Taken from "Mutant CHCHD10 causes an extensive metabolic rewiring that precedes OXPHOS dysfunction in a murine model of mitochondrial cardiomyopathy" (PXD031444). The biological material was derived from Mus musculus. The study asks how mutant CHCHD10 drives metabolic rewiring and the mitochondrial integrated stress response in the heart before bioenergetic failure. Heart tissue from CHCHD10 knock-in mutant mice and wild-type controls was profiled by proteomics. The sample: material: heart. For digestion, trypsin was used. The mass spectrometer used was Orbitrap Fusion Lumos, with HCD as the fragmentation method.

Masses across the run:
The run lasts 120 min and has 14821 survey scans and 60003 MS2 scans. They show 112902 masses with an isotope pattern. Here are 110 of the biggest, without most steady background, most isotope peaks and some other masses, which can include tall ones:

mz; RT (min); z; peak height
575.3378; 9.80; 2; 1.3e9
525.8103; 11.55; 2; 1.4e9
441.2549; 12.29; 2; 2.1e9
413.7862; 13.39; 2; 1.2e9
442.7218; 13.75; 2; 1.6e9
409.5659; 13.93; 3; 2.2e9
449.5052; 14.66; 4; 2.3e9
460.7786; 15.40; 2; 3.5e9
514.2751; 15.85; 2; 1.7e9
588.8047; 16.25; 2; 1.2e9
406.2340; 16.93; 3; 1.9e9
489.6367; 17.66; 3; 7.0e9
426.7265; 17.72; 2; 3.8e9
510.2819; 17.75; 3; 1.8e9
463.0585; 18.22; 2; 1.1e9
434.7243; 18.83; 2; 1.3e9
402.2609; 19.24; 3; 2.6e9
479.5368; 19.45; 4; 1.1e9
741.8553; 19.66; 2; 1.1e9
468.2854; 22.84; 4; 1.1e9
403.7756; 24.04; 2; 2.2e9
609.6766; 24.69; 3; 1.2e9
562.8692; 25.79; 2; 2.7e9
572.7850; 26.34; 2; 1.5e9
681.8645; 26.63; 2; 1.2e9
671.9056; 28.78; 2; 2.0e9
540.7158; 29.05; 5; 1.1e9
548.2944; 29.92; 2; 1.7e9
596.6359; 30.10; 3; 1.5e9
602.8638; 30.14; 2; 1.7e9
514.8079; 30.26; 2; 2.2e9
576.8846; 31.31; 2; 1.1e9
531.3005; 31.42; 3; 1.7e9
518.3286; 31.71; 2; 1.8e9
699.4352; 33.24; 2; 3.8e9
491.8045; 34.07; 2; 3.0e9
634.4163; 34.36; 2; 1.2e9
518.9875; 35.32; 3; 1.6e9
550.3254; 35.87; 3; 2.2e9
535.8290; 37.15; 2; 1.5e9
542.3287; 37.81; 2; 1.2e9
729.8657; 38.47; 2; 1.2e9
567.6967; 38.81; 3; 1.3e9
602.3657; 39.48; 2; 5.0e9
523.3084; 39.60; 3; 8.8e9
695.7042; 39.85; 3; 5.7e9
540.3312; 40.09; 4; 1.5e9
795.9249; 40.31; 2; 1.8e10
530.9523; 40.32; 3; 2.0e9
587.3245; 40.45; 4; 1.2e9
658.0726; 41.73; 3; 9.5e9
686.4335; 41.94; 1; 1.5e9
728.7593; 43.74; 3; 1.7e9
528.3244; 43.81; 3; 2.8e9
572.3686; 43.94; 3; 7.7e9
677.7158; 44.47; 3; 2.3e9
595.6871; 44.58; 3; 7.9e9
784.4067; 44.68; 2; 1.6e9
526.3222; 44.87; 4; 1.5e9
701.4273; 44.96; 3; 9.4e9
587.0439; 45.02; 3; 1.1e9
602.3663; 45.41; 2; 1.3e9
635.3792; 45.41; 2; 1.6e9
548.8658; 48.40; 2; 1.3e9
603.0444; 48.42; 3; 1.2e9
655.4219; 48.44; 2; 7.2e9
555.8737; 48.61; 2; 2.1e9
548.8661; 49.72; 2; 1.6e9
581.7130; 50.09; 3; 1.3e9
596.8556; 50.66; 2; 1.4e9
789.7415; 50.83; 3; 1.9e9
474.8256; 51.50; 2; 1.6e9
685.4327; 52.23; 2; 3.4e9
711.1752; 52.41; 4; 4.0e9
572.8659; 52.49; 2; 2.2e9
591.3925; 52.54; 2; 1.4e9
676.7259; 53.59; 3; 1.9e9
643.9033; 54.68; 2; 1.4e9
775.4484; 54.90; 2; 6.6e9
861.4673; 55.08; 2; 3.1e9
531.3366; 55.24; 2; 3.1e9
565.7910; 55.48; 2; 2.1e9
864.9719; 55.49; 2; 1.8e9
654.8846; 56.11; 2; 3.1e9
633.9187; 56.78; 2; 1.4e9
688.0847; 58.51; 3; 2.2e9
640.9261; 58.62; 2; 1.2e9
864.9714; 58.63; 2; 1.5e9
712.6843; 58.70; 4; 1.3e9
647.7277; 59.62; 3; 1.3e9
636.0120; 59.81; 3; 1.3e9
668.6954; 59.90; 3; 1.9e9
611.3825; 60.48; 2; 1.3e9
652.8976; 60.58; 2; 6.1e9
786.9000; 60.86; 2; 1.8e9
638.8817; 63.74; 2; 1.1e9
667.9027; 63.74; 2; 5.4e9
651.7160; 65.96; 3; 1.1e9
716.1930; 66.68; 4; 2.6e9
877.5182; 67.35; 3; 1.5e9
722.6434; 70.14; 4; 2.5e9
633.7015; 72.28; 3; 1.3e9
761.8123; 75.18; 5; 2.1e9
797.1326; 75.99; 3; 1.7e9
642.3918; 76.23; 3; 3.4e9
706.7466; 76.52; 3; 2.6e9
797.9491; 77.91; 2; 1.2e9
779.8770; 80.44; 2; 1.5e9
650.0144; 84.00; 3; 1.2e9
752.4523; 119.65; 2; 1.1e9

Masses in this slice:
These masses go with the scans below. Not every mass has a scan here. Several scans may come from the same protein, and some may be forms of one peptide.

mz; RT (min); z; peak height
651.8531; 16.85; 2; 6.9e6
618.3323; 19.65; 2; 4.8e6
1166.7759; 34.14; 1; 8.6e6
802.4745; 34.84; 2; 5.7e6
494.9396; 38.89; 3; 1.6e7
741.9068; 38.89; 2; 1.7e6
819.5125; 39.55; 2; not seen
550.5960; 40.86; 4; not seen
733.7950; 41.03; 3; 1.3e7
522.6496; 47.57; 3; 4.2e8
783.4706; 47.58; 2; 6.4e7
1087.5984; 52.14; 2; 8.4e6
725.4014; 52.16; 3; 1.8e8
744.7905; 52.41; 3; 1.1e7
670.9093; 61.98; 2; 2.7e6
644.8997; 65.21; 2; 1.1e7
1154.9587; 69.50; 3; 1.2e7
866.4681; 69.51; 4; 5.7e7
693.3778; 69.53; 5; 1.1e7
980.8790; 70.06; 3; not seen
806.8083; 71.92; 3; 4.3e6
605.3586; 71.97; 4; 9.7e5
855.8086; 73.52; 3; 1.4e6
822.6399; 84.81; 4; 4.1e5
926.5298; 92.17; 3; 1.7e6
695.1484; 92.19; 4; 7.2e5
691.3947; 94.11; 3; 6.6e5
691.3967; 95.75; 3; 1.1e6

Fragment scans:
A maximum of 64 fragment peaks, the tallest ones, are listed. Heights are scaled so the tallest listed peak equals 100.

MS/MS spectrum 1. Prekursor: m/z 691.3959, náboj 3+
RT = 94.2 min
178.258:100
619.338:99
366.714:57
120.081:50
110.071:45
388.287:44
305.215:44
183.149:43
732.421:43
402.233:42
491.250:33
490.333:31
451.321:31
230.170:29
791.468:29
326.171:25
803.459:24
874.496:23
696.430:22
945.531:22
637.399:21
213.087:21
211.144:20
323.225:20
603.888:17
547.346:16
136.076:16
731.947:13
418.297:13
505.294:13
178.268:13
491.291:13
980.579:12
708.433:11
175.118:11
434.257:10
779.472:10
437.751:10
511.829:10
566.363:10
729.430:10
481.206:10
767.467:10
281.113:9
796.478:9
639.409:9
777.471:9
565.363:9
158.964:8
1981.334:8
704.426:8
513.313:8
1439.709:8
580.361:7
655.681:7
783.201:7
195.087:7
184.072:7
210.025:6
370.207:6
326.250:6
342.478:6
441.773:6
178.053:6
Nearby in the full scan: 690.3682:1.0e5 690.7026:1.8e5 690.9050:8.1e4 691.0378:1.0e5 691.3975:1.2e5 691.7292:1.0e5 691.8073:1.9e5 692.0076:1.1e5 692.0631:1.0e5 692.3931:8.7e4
Identified fragments:
  281.113 y2
  491.250 y4
  980.579 y6
  434.257 b1
  505.294 b2
  619.338 b3
  732.421 b4
  803.459 b5
  874.496 b6
  945.531 b7
  791.468 b10 2+
  704.426 a4
  326.171 internal PIN[Deamidated]
  370.207 internal ANLA
  637.399 internal FGK[TMTpro]
  708.433 internal AFGK[TMTpro]
  120.081 immonium F
  305.215 cleaved tag
Ranking: {"[TMTpro]-EANLAAAFGK[TMTpro]PIN[Deamidated]F": "very strong"}
Source protein: Dihydrolipoyl dehydrogenase, mitochondrial (Dld, O08749)

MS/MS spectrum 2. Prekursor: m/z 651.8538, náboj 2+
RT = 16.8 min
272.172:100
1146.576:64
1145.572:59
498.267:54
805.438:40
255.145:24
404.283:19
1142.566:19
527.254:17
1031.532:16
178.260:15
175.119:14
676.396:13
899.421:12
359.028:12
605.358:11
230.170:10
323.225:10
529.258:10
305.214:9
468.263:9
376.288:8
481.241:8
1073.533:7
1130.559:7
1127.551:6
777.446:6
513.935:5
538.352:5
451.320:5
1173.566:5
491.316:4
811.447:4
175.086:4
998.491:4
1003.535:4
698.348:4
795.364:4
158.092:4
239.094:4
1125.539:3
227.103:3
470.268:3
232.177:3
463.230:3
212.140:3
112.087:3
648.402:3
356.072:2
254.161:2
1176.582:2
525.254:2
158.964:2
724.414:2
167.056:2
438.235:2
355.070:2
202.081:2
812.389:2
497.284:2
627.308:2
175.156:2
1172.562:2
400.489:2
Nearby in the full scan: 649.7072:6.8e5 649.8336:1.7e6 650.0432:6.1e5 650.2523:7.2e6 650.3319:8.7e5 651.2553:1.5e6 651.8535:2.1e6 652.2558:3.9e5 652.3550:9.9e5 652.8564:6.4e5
Identified fragments:
  175.119 y1
  272.172 y2
  498.267 y4
  627.308 y5
  698.348 y6
  812.389 y7
  899.421 y8
  404.283 b1
  491.316 b2
  605.358 b3
  676.396 b4
  805.438 b5
  1031.532 b7
  158.092 y1-NH3
  254.161 y2-H2O
  255.145 y2-NH3
  481.241 y4-NH3
  795.364 y7-NH3
  376.288 a1
  648.402 a4
  777.446 a5
  1003.535 a7
  202.081 internal SN
  227.103 internal EP
  112.087 immonium R-NH3
  305.214 cleaved tag
Ranking: {"[TMTpro]-VSNAEPEPR": "very strong"}
Source protein: Septin-8 (Septin8, Q8CHH9)

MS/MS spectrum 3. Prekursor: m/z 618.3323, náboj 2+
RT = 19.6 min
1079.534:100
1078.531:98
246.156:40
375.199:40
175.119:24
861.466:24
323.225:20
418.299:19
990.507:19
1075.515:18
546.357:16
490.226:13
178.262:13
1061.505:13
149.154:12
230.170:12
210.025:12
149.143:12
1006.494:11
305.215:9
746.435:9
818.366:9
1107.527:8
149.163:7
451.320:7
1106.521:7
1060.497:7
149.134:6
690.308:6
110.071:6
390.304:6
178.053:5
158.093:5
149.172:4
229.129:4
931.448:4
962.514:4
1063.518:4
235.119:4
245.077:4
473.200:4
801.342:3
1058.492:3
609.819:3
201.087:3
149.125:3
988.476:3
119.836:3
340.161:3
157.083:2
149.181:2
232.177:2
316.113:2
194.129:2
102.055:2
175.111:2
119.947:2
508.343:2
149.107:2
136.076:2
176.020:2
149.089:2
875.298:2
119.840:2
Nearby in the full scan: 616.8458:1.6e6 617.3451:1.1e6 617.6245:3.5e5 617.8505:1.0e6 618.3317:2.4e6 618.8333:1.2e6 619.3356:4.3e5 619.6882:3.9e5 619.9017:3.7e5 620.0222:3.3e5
Identified fragments:
  175.119 y1
  246.156 y2
  375.199 y3
  490.226 y4
  690.308 y6
  818.366 y7
  418.299 b1
  546.357 b2
  746.435 b4
  861.466 b5
  990.507 b6
  158.093 y1-NH3
  229.129 y2-NH3
  473.200 y4-NH3
  801.342 y7-NH3
  390.304 a1
  962.514 a6
  609.819 precursor-NH3 2+
  316.113 internal AED
  102.055 immonium E
  305.215 cleaved tag
Ranking: {"[TMTpro]-LQAEDEAR": "very strong"}
Source protein: Synemin (Synm, Q70IV5)

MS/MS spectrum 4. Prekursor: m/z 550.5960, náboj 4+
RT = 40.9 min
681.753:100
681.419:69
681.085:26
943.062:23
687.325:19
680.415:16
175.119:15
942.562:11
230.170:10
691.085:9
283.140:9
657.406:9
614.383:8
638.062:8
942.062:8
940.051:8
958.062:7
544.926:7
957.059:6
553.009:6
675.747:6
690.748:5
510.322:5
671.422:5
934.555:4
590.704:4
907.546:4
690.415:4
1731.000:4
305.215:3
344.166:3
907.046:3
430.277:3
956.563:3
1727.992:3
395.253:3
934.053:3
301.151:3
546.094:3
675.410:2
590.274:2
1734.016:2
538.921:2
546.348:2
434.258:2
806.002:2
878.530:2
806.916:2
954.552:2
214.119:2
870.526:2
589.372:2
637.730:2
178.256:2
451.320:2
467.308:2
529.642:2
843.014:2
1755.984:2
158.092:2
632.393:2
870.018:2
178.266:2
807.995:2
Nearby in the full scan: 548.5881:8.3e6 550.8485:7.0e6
Identified fragments:
  175.119 y1
  430.277 y4
  671.422 y6
  589.372 y10 3+
  434.258 b1
  467.308 b4 3+
  510.322 b5 3+
  553.009 b6 3+
  590.704 b7 3+
  614.383 b8 3+
  638.062 b9 3+
  158.092 y1-NH3
  546.094 precursor-H2O 4+
  305.215 cleaved tag
  546.348 precursor-H2O 4+ isotope
Ranking: {"[TMTpro]-EK[TMTpro]TK[TMTpro]EQLAALR": "strong"}
Source protein: ATPase inhibitor, mitochondrial (Atp5if1, O35143)

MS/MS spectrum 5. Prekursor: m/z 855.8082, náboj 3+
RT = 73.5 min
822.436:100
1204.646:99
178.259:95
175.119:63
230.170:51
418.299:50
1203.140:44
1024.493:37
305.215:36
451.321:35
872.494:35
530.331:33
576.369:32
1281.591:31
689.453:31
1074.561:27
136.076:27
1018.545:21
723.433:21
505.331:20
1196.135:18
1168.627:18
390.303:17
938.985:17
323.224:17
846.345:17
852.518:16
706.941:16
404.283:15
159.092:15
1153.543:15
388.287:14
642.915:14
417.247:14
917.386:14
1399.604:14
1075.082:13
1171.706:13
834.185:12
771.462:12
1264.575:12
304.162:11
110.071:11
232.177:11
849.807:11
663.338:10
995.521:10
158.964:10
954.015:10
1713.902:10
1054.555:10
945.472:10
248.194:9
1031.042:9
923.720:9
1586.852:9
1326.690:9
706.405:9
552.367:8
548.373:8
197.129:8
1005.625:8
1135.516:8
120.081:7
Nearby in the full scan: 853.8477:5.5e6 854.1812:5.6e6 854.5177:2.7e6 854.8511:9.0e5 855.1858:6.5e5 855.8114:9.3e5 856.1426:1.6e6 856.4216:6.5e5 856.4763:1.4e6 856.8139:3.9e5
Identified fragments:
  175.119 y1
  304.162 y2
  417.247 y3
  530.331 y4
  822.436 y6
  1024.493 y8
  1153.543 y9
  1281.591 y10
  1713.902 y11
  938.985 y12 2+
  995.521 y13 2+
  1031.042 y14 2+
  1074.561 y15 2+
  418.299 b1
  505.331 b2
  576.369 b3
  689.453 b4
  852.518 b5
  642.915 b6 2+
  706.941 b7 2+
  771.462 b8 2+
  872.494 b10 2+
  954.015 b11 2+
  1018.545 b12 2+
  1075.082 b13 2+
  1135.516 y9-H2O
  1264.575 y10-NH3
  390.303 a1
  548.373 a3
  849.807 precursor-H2O 3+
  136.076 immonium Y
  305.215 cleaved tag
Ranking: {"[TMTpro]-LSALYK[TMTpro]QESDYEILER": "very strong"}
Source protein: Isoleucine--tRNA ligase, cytoplasmic (Iars1, Q8BU30)

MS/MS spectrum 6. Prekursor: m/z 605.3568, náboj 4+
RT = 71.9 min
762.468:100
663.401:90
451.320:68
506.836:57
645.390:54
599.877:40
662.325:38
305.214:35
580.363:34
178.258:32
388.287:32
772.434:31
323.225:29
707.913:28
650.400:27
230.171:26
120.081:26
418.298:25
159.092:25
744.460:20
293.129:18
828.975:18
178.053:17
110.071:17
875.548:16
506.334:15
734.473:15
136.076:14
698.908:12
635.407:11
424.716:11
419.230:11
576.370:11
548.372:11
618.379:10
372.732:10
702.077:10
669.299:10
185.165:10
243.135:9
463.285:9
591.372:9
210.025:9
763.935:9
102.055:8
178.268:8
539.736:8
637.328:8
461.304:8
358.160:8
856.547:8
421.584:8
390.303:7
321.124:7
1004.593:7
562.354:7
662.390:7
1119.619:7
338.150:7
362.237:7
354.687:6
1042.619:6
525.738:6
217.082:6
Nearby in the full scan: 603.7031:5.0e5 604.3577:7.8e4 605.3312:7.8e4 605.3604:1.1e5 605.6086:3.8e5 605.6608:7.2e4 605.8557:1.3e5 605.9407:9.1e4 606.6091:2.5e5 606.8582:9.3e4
Identified fragments:
  451.320 y1
  580.363 y2
  506.836 y3 2+
  599.877 y4 2+
  650.400 y5 2+
  707.913 y6 2+
  772.434 y7 2+
  828.975 y8 2+
  418.298 b1
  576.370 b3
  663.401 b4
  762.468 b5
  875.548 b6
  1004.593 b7
  1119.619 b8
  562.354 y2-H2O
  698.908 y6-H2O 2+
  645.390 b4-H2O
  744.460 b5-H2O
  390.303 a1
  548.372 a3
  635.407 a4
  734.473 a5
  217.082 internal DT
  243.135 internal LE
  358.160 internal LED
  102.055 immonium E
  159.092 immonium W
  305.214 cleaved tag
Ranking: {"[TMTpro]-LTGSVLEDTWK[TMTpro]EK[TMTpro]": "very strong"}
Source protein: Polyadenylate-binding protein-interacting protein 1 (Paip1, Q8VE62)

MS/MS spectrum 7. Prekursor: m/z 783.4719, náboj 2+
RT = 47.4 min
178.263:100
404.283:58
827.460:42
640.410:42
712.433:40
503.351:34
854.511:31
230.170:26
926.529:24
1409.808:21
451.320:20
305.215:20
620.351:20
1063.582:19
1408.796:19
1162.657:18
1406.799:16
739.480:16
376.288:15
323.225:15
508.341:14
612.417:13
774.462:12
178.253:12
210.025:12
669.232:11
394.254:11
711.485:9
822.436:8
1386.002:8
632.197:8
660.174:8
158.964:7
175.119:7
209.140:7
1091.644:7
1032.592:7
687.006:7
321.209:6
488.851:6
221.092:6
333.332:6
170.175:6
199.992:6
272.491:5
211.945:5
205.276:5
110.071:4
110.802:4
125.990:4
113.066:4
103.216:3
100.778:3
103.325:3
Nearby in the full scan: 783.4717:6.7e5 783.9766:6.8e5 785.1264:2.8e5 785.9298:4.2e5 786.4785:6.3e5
Identified fragments:
  451.320 y1
  508.341 y2
  712.433 y4
  827.460 y5
  926.529 y6
  1063.582 y7
  1162.657 y8
  404.283 b1
  503.351 b2
  640.410 b3
  739.480 b4
  854.511 b5
  376.288 a1
  612.417 a3
  711.485 a4
  774.462 precursor-H2O 2+
  110.071 immonium H
  305.215 cleaved tag
Ranking: {"[TMTpro]-VVHVN[Deamidated]GFGK[TMTpro]": "very strong"}
Source protein: Dihydrolipoyl dehydrogenase, mitochondrial (Dld, O08749)

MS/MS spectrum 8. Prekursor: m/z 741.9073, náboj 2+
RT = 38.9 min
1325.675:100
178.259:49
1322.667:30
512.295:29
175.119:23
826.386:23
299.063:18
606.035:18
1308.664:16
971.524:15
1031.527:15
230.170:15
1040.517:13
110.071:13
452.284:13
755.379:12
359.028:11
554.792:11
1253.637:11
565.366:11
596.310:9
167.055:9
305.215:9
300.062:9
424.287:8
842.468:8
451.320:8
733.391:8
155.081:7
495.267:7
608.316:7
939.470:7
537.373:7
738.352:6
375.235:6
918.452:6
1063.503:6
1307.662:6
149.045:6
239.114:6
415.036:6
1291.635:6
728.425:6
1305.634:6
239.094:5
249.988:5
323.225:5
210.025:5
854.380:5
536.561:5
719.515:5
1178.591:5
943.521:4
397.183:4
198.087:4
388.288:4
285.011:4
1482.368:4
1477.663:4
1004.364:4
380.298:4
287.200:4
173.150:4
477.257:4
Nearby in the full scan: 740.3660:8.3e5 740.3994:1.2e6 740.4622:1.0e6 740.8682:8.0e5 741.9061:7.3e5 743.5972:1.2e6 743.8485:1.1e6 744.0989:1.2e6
Identified fragments:
  175.119 y1
  375.235 y3
  512.295 y4
  755.379 y6
  918.452 y7
  1031.527 y8
  452.284 b1
  565.366 b2
  728.425 b3
  842.468 b4
  971.524 b5
  554.792 b6 2+
  495.267 y4-NH3
  738.352 y6-NH3
  596.310 b7-H2O 2+
  424.287 a1
  537.373 a2
  943.521 a5
  733.391 precursor-NH3 2+
  110.071 immonium H
  305.215 cleaved tag
Ranking: {"[TMTpro]-FLYNEHTVR": "very strong"}
Source protein: Isoleucine--tRNA ligase, cytoplasmic (Iars1, Q8BU30)

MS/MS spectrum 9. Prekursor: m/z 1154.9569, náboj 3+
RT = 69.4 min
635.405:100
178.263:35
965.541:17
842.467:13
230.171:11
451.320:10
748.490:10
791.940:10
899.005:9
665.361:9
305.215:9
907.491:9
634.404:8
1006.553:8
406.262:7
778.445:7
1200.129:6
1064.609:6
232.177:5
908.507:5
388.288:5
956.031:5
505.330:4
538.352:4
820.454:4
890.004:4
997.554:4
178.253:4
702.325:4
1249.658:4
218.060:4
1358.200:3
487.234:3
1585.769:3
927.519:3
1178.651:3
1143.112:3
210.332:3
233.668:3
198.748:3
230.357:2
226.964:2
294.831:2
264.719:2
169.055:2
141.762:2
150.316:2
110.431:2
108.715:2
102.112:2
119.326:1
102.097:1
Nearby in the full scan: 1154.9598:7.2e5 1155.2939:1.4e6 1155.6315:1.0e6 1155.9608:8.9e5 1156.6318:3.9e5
Identified fragments:
  451.320 y1
  538.352 y2
  635.405 y3
  748.490 y4
  965.541 y6
  1064.609 y7
  1178.651 y8
  406.262 b1
  505.330 b2
  665.361 b3
  778.445 b4
  907.491 b5
  791.940 b8 2+
  842.467 b9 2+
  899.005 b10 2+
  927.519 b11 2+
  956.031 b12 2+
  1006.553 b13 2+
  1143.112 b15 2+
  1200.129 b16 2+
  1249.658 b17 2+
  1358.200 b19 2+
  890.004 b10-H2O 2+
  997.554 b13-H2O 2+
  218.060 internal GC[Carbamidomethyl]
  487.234 internal C[Carbamidomethyl]LNV
  305.215 cleaved tag
Ranking: {"[TMTpro]-TVC[Carbamidomethyl]IEK[TMTpro]NETLGGTC[Carbamidomethyl]LNVGC[Carbamidomethyl]IPSK[TMTpro]": "very strong"}
Source protein: Dihydrolipoyl dehydrogenase, mitochondrial (Dld, O08749)

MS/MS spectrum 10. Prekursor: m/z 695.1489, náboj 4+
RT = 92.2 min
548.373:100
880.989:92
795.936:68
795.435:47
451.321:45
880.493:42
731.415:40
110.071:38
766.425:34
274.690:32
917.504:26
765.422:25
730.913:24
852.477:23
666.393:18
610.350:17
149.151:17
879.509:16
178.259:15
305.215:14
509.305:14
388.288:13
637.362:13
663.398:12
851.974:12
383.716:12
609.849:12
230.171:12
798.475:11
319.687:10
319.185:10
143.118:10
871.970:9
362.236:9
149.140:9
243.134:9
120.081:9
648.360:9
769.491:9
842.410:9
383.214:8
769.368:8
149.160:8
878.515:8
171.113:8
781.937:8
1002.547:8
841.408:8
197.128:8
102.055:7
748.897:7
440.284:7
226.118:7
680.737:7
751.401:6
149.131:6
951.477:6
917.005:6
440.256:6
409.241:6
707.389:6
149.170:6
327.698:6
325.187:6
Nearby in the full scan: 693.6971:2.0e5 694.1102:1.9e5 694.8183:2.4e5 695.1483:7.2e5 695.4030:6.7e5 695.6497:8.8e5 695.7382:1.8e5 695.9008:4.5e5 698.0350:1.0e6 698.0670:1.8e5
Identified fragments:
  451.321 y1
  548.373 y2
  274.690 y2 2+
  663.398 y3
  609.849 b8 2+
  666.393 b9 2+
  730.913 b10 2+
  795.435 b11 2+
  851.974 b12 2+
  880.493 b13 2+
  871.970 b13-NH3 2+
  102.055 immonium E
  120.081 immonium F
  305.215 cleaved tag
  610.350 b8 2+ isotope
  731.415 b10 2+ isotope
  795.936 b11 2+ isotope
  852.477 b12 2+ isotope
Ranking: {"[TMTpro]-RPFTQNLGLEELGIELDPK[TMTpro]": "very strong"}
Source protein: Dihydrolipoyl dehydrogenase, mitochondrial (Dld, O08749)

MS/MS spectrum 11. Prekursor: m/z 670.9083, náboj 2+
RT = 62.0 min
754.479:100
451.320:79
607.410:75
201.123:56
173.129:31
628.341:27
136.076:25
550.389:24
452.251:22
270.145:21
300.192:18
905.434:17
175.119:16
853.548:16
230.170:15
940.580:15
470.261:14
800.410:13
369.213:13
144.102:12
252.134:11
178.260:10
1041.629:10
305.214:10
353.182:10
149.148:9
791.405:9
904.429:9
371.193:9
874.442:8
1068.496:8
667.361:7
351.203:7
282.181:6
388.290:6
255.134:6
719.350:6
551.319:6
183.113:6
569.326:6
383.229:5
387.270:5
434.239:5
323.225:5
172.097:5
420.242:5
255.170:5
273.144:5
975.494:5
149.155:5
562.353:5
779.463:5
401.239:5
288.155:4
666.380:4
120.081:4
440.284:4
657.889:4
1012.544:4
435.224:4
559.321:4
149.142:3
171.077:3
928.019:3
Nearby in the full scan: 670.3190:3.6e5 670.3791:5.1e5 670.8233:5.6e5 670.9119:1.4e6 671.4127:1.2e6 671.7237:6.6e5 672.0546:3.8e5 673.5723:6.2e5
Identified fragments:
  451.320 y1
  550.389 y2
  607.410 y3
  754.479 y4
  853.548 y5
  940.580 y6
  1041.629 y7
  201.123 b2
  300.192 b3
  401.239 b4
  183.113 b2-H2O
  282.181 b3-H2O
  383.229 b4-H2O
  470.261 b5-H2O
  569.326 b6-H2O
  173.129 a2
  270.145 internal VTS-H2O
  288.155 internal VTS
  435.224 internal TSVF
  120.081 immonium F
  305.214 cleaved tag
Ranking: {"TVVTSVFGVK[TMTpro]": "very strong"}
Source protein: Isoleucine--tRNA ligase, cytoplasmic (Iars1, Q8BU30)

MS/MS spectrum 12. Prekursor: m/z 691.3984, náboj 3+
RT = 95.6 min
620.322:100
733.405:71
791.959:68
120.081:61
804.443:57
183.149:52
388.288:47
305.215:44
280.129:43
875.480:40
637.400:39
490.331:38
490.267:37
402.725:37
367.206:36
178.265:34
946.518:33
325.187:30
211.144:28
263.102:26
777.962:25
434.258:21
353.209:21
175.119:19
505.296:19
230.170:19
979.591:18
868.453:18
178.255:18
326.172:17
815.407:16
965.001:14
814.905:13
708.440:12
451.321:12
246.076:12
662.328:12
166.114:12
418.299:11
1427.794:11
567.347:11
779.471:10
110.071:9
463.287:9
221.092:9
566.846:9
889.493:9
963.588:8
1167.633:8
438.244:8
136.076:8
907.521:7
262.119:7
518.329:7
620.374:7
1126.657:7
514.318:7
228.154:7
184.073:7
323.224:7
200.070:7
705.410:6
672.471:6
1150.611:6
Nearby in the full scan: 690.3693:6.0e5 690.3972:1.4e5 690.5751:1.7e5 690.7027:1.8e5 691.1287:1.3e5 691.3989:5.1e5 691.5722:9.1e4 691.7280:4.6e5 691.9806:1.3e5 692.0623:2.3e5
Identified fragments:
  280.129 y2
  490.267 y4
  979.591 y6
  1126.657 y7
  434.258 b1
  505.296 b2
  620.322 b3
  733.405 b4
  804.443 b5
  875.480 b6
  946.518 b7
  1150.611 b9
  791.959 b10 2+
  262.119 y2-H2O
  263.102 y2-NH3
  705.410 a4
  183.149 internal PI-CO
  211.144 internal PI
  325.187 internal PIN
  490.331 internal GK[TMTpro]
  637.400 internal FGK[TMTpro]
  708.440 internal AFGK[TMTpro]
  120.081 immonium F
  305.215 cleaved tag
Ranking: {"[TMTpro]-EAN[Deamidated]LAAAFGK[TMTpro]PINF": "very strong"}
Source protein: Dihydrolipoyl dehydrogenase, mitochondrial (Dld, O08749)

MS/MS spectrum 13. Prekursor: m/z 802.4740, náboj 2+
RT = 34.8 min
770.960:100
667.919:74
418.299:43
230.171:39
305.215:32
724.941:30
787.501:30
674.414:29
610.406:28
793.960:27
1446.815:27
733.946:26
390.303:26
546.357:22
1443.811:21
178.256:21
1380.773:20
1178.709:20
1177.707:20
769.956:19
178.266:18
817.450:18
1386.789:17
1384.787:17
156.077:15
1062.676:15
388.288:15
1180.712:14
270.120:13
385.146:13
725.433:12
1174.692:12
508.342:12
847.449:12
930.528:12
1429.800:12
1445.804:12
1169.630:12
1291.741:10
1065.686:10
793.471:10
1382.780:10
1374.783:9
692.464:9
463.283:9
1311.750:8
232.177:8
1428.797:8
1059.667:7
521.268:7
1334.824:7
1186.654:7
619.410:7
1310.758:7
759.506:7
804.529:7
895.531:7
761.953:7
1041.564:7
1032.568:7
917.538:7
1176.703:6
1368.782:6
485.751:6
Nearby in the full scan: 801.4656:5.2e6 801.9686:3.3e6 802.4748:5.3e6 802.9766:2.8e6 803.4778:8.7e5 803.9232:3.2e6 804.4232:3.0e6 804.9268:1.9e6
Identified fragments:
  156.077 y1
  270.120 y2
  385.146 y3
  817.450 y4
  930.528 y5
  1186.654 y7
  418.299 b1
  546.357 b2
  674.414 b3
  787.501 b4
  610.406 b5 2+
  1334.824 b6
  667.919 b6 2+
  724.941 b7 2+
  1041.564 y6-NH3
  1169.630 y7-NH3
  390.303 a1
  759.506 a4
  793.471 precursor-H2O 2+
  793.960 precursor-NH3 2+
  305.215 cleaved tag
Ranking: {"[TMTpro]-IQQLK[TMTpro]N[Deamidated]NH": "very strong"}
Source protein: ATPase inhibitor, mitochondrial (Atp5if1, O35143)

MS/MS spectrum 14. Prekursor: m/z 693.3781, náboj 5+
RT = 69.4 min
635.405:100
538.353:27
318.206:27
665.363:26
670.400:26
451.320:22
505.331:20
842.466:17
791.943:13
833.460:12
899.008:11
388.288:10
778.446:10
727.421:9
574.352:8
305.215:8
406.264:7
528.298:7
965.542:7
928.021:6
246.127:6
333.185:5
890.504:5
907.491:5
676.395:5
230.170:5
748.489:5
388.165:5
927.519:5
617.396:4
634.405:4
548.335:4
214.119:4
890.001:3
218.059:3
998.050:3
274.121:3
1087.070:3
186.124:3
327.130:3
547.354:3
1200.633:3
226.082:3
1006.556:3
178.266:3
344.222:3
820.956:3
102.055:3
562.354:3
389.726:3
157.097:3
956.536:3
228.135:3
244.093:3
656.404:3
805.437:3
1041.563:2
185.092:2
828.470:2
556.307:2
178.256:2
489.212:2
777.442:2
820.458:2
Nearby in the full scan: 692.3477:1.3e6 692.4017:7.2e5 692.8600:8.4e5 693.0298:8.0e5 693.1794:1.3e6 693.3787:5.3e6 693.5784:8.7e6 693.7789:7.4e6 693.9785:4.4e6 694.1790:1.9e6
Same neutral mass as scan 9, in a different charge state and at about the same time. Recurring here: that scan's b10 2+, b11 2+, b13 2+, y1, y2, y3, y4 and y6.
Identified fragments:
  451.320 y1
  538.353 y2
  635.405 y3
  318.206 y3 2+
  748.489 y4
  965.542 y6
  406.264 b1
  505.331 b2
  665.363 b3
  778.446 b4
  907.491 b5
  670.400 b6 2+
  727.421 b7 2+
  791.943 b8 2+
  842.466 b9 2+
  899.008 b10 2+
  927.519 b11 2+
  1006.556 b13 2+
  617.396 y3-H2O
  890.504 y5-H2O
  833.460 b9-H2O 2+
  890.001 b10-H2O 2+
  998.050 b13-NH3 2+
  157.097 internal VG
  185.092 internal PS
  186.124 internal NV-CO
  214.119 internal NV
  218.059 internal GC[Carbamidomethyl]
  226.082 internal NE-H2O
  228.135 internal LN
  244.093 internal NE
  246.127 internal C[Carbamidomethyl]I-CO
  274.121 internal C[Carbamidomethyl]I
  388.165 internal C[Carbamidomethyl]LN
  489.212 internal TC[Carbamidomethyl]LN
  547.354 internal K[TMTpro]N
  562.354 internal EK[TMTpro]
  676.395 internal EK[TMTpro]N
  777.442 internal K[TMTpro]NET
  805.437 internal EK[TMTpro]NE
  102.055 immonium E
  305.215 cleaved tag
  928.021 b11 2+ isotope
Ranking: {"[TMTpro]-TVC[Carbamidomethyl]IEK[TMTpro]NETLGGTC[Carbamidomethyl]LNVGC[Carbamidomethyl]IPSK[TMTpro]": "very strong"}
Source protein: Dihydrolipoyl dehydrogenase, mitochondrial (Dld, O08749)

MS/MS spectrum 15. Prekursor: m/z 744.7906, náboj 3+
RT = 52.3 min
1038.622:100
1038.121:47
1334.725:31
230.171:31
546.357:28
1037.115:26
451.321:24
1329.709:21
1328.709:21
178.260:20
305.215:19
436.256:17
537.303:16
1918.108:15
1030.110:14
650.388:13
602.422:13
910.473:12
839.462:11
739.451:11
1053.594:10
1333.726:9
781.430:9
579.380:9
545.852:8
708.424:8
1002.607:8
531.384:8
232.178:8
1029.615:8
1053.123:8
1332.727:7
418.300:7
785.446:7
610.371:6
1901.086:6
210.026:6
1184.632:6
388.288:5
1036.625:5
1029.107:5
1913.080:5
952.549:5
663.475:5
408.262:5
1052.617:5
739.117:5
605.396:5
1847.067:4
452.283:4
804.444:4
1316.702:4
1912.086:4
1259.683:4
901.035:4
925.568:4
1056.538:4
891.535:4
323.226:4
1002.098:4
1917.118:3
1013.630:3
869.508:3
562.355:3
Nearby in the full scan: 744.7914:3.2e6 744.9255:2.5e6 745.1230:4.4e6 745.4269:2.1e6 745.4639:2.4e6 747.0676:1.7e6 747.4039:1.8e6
Identified fragments:
  451.321 y1
  663.475 y3
  545.852 y7 2+
  610.371 y8 2+
  452.283 b1
  1013.630 b3
  785.446 b8 2+
  739.117 precursor-NH3 3+
  305.215 cleaved tag
  739.451 precursor-NH3 3+ isotope
Ranking: {"[TMTpro]-FK[TMTpro]EEGVRDVLK[TMTpro]": "strong"}
Source protein: Isoleucine--tRNA ligase, cytoplasmic (Iars1, Q8BU30)

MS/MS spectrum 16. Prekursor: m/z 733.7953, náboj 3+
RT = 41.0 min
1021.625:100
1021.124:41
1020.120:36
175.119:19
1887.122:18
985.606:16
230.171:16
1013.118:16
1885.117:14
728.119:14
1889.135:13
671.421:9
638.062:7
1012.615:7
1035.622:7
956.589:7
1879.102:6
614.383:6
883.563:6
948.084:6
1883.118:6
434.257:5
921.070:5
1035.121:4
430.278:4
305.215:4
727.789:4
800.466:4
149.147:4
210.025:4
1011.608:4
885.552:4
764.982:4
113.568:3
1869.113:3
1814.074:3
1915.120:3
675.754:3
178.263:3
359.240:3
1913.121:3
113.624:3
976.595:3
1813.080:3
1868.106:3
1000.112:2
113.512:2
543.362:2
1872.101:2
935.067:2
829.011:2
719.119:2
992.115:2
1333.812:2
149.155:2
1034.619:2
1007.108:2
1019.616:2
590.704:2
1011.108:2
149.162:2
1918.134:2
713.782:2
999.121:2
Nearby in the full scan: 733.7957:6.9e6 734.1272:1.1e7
Same neutral mass as scan 4, at another charge and at about the same time. The peaks in common include that scan's b1, y1, y4 and y6.
Identified fragments:
  175.119 y1
  359.240 y3
  430.278 y4
  543.362 y5
  671.421 y6
  800.466 y7
  1333.812 y9
  883.563 y10 2+
  434.257 b1
  764.982 b5 2+
  829.011 b6 2+
  885.552 b7 2+
  921.070 b8 2+
  956.589 b9 2+
  948.084 b9-NH3 2+
  727.789 precursor-H2O 3+
  728.119 precursor-NH3 3+
  305.215 cleaved tag
Ranking: {"[TMTpro]-EK[TMTpro]TK[TMTpro]EQLAALR": "very strong"}
Source protein: ATPase inhibitor, mitochondrial (Atp5if1, O35143)

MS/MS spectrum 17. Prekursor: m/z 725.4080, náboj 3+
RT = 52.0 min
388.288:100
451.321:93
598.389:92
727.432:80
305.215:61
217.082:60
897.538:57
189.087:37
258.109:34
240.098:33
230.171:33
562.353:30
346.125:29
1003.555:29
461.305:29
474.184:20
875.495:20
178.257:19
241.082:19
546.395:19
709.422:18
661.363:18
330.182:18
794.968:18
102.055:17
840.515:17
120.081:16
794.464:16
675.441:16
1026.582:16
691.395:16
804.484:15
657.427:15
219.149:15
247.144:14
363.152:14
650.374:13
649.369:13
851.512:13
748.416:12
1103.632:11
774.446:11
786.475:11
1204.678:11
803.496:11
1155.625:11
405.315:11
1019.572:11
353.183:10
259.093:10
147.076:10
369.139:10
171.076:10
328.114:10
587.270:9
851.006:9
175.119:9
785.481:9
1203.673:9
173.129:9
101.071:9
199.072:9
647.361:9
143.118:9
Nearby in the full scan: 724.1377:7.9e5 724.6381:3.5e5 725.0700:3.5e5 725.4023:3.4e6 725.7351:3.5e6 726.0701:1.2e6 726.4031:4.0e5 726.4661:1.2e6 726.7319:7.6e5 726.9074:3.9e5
Identified fragments:
  451.321 y1
  598.389 y2
  727.432 y3
  840.515 y4
  897.538 y5
  1026.582 y6
  1155.625 y7
  794.464 y8 2+
  851.006 y9 2+
  217.082 b2
  346.125 b3
  474.184 b4
  587.270 b5
  1019.572 b6
  709.422 y3-H2O
  199.072 b2-H2O
  328.114 b3-H2O
  189.087 a2
  240.098 internal EQ-H2O
  241.082 internal EE-H2O
  258.109 internal EQ
  259.093 internal EE
  546.395 internal LK[TMTpro]
  562.353 internal K[TMTpro]E
  657.427 internal LK[TMTpro]E-H2O
  675.441 internal LK[TMTpro]E
  691.395 internal K[TMTpro]EE
  748.416 internal K[TMTpro]EEG
  803.496 internal EQLK[TMTpro]
  804.484 internal LK[TMTpro]EE
  101.071 immonium Q
  102.055 immonium E
  120.081 immonium F
  305.215 cleaved tag
  794.968 y8 2+ isotope
  851.512 y9 2+ isotope
Ranking: {"SEEQLK[TMTpro]EEGIEFK[TMTpro]": "strong"}
Source protein: Dihydrolipoyl dehydrogenase, mitochondrial (Dld, O08749)

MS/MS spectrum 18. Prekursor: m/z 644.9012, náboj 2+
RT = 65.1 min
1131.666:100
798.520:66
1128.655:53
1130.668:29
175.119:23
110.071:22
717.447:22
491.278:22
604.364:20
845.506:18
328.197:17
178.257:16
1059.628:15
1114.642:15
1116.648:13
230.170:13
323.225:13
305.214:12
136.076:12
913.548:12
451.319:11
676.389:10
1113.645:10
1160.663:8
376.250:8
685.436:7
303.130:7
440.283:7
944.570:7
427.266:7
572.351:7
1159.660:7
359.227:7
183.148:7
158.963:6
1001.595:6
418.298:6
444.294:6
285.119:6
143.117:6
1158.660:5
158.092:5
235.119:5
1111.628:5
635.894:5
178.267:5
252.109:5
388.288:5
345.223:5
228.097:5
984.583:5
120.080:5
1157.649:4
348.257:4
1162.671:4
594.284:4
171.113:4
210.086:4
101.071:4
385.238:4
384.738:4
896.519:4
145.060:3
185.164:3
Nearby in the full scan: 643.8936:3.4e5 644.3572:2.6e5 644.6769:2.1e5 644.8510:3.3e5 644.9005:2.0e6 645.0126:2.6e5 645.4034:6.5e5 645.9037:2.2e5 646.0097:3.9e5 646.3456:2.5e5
Identified fragments:
  175.119 y1
  345.223 y3
  444.294 y4
  572.351 y5
  685.436 y6
  798.520 y7
  913.548 y8
  376.250 b1
  491.278 b2
  604.364 b3
  717.447 b4
  845.506 b5
  944.570 b6
  1001.595 b7
  158.092 y1-NH3
  328.197 y3-NH3
  427.266 y4-NH3
  896.519 y8-NH3
  348.257 a1
  635.894 precursor-H2O 2+
  101.071 immonium Q
  305.214 cleaved tag
Ranking: {"[TMTpro]-ADILQVGLR": "very strong"}
Source protein: Polyadenylate-binding protein-interacting protein 1 (Paip1, Q8VE62)

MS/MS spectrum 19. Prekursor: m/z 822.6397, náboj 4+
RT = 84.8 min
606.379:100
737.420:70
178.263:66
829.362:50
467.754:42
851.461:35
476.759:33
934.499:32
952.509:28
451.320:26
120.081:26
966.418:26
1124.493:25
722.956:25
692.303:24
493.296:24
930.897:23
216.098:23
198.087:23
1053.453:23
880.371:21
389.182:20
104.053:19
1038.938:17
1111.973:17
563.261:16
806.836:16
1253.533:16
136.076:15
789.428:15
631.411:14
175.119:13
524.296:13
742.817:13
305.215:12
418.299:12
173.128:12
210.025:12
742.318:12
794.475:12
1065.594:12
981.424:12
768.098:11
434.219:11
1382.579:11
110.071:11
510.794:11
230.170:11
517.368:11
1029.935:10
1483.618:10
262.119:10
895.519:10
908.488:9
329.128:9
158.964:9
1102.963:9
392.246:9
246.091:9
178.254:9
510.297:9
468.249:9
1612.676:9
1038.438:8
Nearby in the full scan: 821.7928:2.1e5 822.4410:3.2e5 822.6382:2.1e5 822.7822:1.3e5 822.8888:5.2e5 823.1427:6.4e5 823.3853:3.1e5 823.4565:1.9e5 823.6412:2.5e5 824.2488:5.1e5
Identified fragments:
  175.119 y1
  434.219 y3
  563.261 y4
  692.303 y5
  829.362 y6
  966.418 y7
  1053.453 y8
  1124.493 y9
  1253.533 y10
  1382.579 y11
  1483.618 y12
  742.318 y12 2+
  1612.676 y13
  806.836 y13 2+
  880.371 y14 2+
  930.897 y15 2+
  981.424 y16 2+
  1038.438 y17 2+
  1111.973 y18 2+
  392.246 b1
  493.296 b2
  606.379 b3
  737.420 b4
  851.461 b5
  952.509 b6
  1065.594 b7
  1029.935 y17-NH3 2+
  1102.963 y18-H2O 2+
  934.499 b6-H2O
  198.087 internal NT-H2O
  216.098 internal NT
  246.091 internal MN
  262.119 internal FN
  104.053 immonium M
  110.071 immonium H
  120.081 immonium F
  305.215 cleaved tag
  742.817 y12 2+ isotope
  1038.938 y17 2+ isotope
Ranking: {"[TMTpro]-STLMNTLFNTTFETEEASHHEEC[Carbamidomethyl]VR": "very strong"}
Source protein: Septin-8 (Septin8, Q8CHH9)

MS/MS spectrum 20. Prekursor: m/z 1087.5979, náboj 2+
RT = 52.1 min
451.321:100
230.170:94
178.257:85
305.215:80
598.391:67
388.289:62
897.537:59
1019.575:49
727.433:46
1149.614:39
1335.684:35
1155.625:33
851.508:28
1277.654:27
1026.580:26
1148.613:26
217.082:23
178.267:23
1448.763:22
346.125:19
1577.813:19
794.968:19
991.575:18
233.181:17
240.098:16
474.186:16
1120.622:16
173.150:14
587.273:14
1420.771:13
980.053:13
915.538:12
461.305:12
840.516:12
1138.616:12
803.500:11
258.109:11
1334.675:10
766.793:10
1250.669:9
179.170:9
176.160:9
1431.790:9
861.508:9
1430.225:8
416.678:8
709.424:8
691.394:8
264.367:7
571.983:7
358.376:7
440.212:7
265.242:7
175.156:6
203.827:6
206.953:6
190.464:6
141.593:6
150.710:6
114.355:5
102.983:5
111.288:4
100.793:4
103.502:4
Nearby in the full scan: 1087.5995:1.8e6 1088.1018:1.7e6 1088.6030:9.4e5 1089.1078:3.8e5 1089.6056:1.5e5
Same neutral mass as scan 17, at another charge and at about the same time. Recurring here: scan 17's b6, y1, y2, y3, y4, y5, y6 and y7.
Identified fragments:
  451.321 y1
  598.391 y2
  727.433 y3
  840.516 y4
  897.537 y5
  1026.580 y6
  1155.625 y7
  217.082 b2
  346.125 b3
  474.186 b4
  587.273 b5
  1019.575 b6
  1148.613 b7
  1277.654 b8
  1334.675 b9
  709.424 y3-H2O
  991.575 a6
  1120.622 a7
  691.394 internal K[TMTpro]EE
  803.500 internal EQLK[TMTpro]
  305.215 cleaved tag
Ranking: {"SEEQLK[TMTpro]EEGIEFK[TMTpro]": "very strong"}
Source protein: Dihydrolipoyl dehydrogenase, mitochondrial (Dld, O08749)

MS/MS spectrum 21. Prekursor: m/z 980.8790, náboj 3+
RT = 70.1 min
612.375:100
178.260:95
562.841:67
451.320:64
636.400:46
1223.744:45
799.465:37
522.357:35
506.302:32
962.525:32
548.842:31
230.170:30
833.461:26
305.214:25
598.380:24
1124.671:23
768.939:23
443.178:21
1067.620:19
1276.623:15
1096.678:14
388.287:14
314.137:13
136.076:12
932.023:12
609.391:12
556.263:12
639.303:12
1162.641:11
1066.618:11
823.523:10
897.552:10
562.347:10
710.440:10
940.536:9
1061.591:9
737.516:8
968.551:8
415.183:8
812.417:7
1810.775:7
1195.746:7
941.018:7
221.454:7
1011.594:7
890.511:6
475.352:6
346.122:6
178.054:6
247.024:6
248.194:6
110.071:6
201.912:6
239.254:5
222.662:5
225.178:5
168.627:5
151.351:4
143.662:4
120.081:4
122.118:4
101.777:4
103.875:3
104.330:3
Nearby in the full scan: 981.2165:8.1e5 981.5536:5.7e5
Identified fragments:
  451.320 y1
  522.357 y2
  636.400 y3
  799.465 y4
  962.525 y5
  1061.591 y6
  1162.641 y7
  737.516 b1
  897.552 b2
  1011.594 b3
  506.302 b3 2+
  1124.671 b4
  562.841 b4 2+
  1223.744 b5
  612.375 b5 2+
  768.939 b8 2+
  833.461 b9 2+
  1096.678 a4
  1195.746 a5
  314.137 internal PTD
  346.122 internal TDE
  443.178 internal PTDE
  556.263 internal PTDEI
  136.076 immonium Y
  305.214 cleaved tag
Ranking: {"[TMTpro]-K[TMTpro]C[Carbamidomethyl]NLVPTDEITVYYNAK[TMTpro]": "strong"}
Source protein: Isoleucine--tRNA ligase, cytoplasmic (Iars1, Q8BU30)

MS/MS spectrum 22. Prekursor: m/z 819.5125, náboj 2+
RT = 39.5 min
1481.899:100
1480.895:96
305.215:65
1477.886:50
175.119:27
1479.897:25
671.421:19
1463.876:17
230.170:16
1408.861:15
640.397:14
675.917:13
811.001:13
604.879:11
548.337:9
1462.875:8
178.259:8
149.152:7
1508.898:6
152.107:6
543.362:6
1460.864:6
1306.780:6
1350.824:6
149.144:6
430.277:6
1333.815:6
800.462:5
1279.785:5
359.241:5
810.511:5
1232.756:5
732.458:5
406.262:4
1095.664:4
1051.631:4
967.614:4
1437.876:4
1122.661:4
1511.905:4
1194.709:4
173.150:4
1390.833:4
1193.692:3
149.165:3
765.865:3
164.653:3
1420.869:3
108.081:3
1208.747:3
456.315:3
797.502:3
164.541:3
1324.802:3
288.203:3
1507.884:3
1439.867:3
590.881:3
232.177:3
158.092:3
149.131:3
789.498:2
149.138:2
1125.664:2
Against scan 4, this peptide measures about 561.34 Da lighter. Shared peaks include scan 4's y1, y4 and y6.
Identified fragments:
  175.119 y1
  288.203 y2
  359.241 y3
  430.277 y4
  543.362 y5
  671.421 y6
  800.462 y7
  1232.756 y8
  406.262 b1
  967.614 b3
  1095.664 b4
  548.337 b4 2+
  1208.747 b5
  604.879 b5 2+
  1279.785 b6
  640.397 b6 2+
  1350.824 b7
  675.917 b7 2+
  732.458 b8 2+
  158.092 y1-NH3
  810.511 precursor-H2O 2+
  811.001 precursor-NH3 2+
  305.215 cleaved tag
Ranking: {"[TMTpro]-TK[TMTpro]EQLAALR": "very strong"}
Source protein: ATPase inhibitor, mitochondrial (Atp5if1, O35143)

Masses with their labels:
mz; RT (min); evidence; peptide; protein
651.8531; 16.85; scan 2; [TMTpro]-VSNAEPEPR; Septin8
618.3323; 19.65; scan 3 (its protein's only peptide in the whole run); [TMTpro]-LQAEDEAR; Synm (rests on one peptide)
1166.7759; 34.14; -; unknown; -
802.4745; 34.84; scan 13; [TMTpro]-IQQLK[TMTpro]N[Deamidated]NH; Atp5if1
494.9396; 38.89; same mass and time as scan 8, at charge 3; [TMTpro]-FLYNEHTVR; Iars1
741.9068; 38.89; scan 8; [TMTpro]-FLYNEHTVR; Iars1
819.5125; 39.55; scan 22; [TMTpro]-TK[TMTpro]EQLAALR; Atp5if1
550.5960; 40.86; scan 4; [TMTpro]-EK[TMTpro]TK[TMTpro]EQLAALR; Atp5if1
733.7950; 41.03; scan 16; [TMTpro]-EK[TMTpro]TK[TMTpro]EQLAALR; Atp5if1
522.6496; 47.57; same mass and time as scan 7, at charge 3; [TMTpro]-VVHVN[Deamidated]GFGK[TMTpro]; Dld
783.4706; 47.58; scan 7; [TMTpro]-VVHVN[Deamidated]GFGK[TMTpro]; Dld
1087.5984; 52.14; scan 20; SEEQLK[TMTpro]EEGIEFK[TMTpro]; Dld
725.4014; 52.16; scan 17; SEEQLK[TMTpro]EEGIEFK[TMTpro]; Dld
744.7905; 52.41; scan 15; [TMTpro]-FK[TMTpro]EEGVRDVLK[TMTpro]; Iars1
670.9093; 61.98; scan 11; TVVTSVFGVK[TMTpro]; Iars1
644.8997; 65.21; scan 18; [TMTpro]-ADILQVGLR; Paip1
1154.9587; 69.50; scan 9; [TMTpro]-TVC[Carbamidomethyl]IEK[TMTpro]NETLGGTC[Carbamidomethyl]LNVGC[Carbamidomethyl]IPSK[TMTpro]; Dld
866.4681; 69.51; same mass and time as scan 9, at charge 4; [TMTpro]-TVC[Carbamidomethyl]IEK[TMTpro]NETLGGTC[Carbamidomethyl]LNVGC[Carbamidomethyl]IPSK[TMTpro]; Dld
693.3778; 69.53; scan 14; [TMTpro]-TVC[Carbamidomethyl]IEK[TMTpro]NETLGGTC[Carbamidomethyl]LNVGC[Carbamidomethyl]IPSK[TMTpro]; Dld
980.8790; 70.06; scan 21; [TMTpro]-K[TMTpro]C[Carbamidomethyl]NLVPTDEITVYYNAK[TMTpro]; Iars1
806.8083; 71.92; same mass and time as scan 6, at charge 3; [TMTpro]-LTGSVLEDTWK[TMTpro]EK[TMTpro]; Paip1
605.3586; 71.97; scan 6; [TMTpro]-LTGSVLEDTWK[TMTpro]EK[TMTpro]; Paip1
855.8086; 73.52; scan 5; [TMTpro]-LSALYK[TMTpro]QESDYEILER; Iars1
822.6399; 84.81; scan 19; [TMTpro]-STLMNTLFNTTFETEEASHHEEC[Carbamidomethyl]VR; Septin8
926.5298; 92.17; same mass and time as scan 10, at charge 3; [TMTpro]-RPFTQNLGLEELGIELDPK[TMTpro]; Dld
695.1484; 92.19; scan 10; [TMTpro]-RPFTQNLGLEELGIELDPK[TMTpro]; Dld
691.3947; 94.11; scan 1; [TMTpro]-EANLAAAFGK[TMTpro]PIN[Deamidated]F; Dld
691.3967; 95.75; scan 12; [TMTpro]-EAN[Deamidated]LAAAFGK[TMTpro]PINF; Dld

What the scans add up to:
- Scans 1, 7, 9, 10, 12, 14, 17 and 20: 5 peptides of Dihydrolipoyl dehydrogenase, mitochondrial (Dld, O08749). These scans cover residues 67-89, 147-155, 316-334, 405-417 and 496-509 of its 509 residues.
- Scans 2 and 19: 2 peptides of Septin-8 (Septin8, Q8CHH9). These scans cover residues 9-17 and 58-82 of its 429 residues.
- Scans 4, 13, 16 and 22: 3 peptides of ATPase inhibitor, mitochondrial (Atp5if1, O35143). These scans cover residues 61-71 and 99-106 of its 106 residues.
- Scans 5, 8, 11, 15 and 21: 5 peptides of Isoleucine--tRNA ligase, cytoplasmic (Iars1, Q8BU30). These scans cover residues 263-278, 640-650, 678-686, 1000-1016 and 1116-1125 of its 1262 residues.
- Scans 6 and 18: 2 peptides of Polyadenylate-binding protein-interacting protein 1 (Paip1, Q8VE62). These scans cover residues 214-222 and 246-258 of its 400 residues.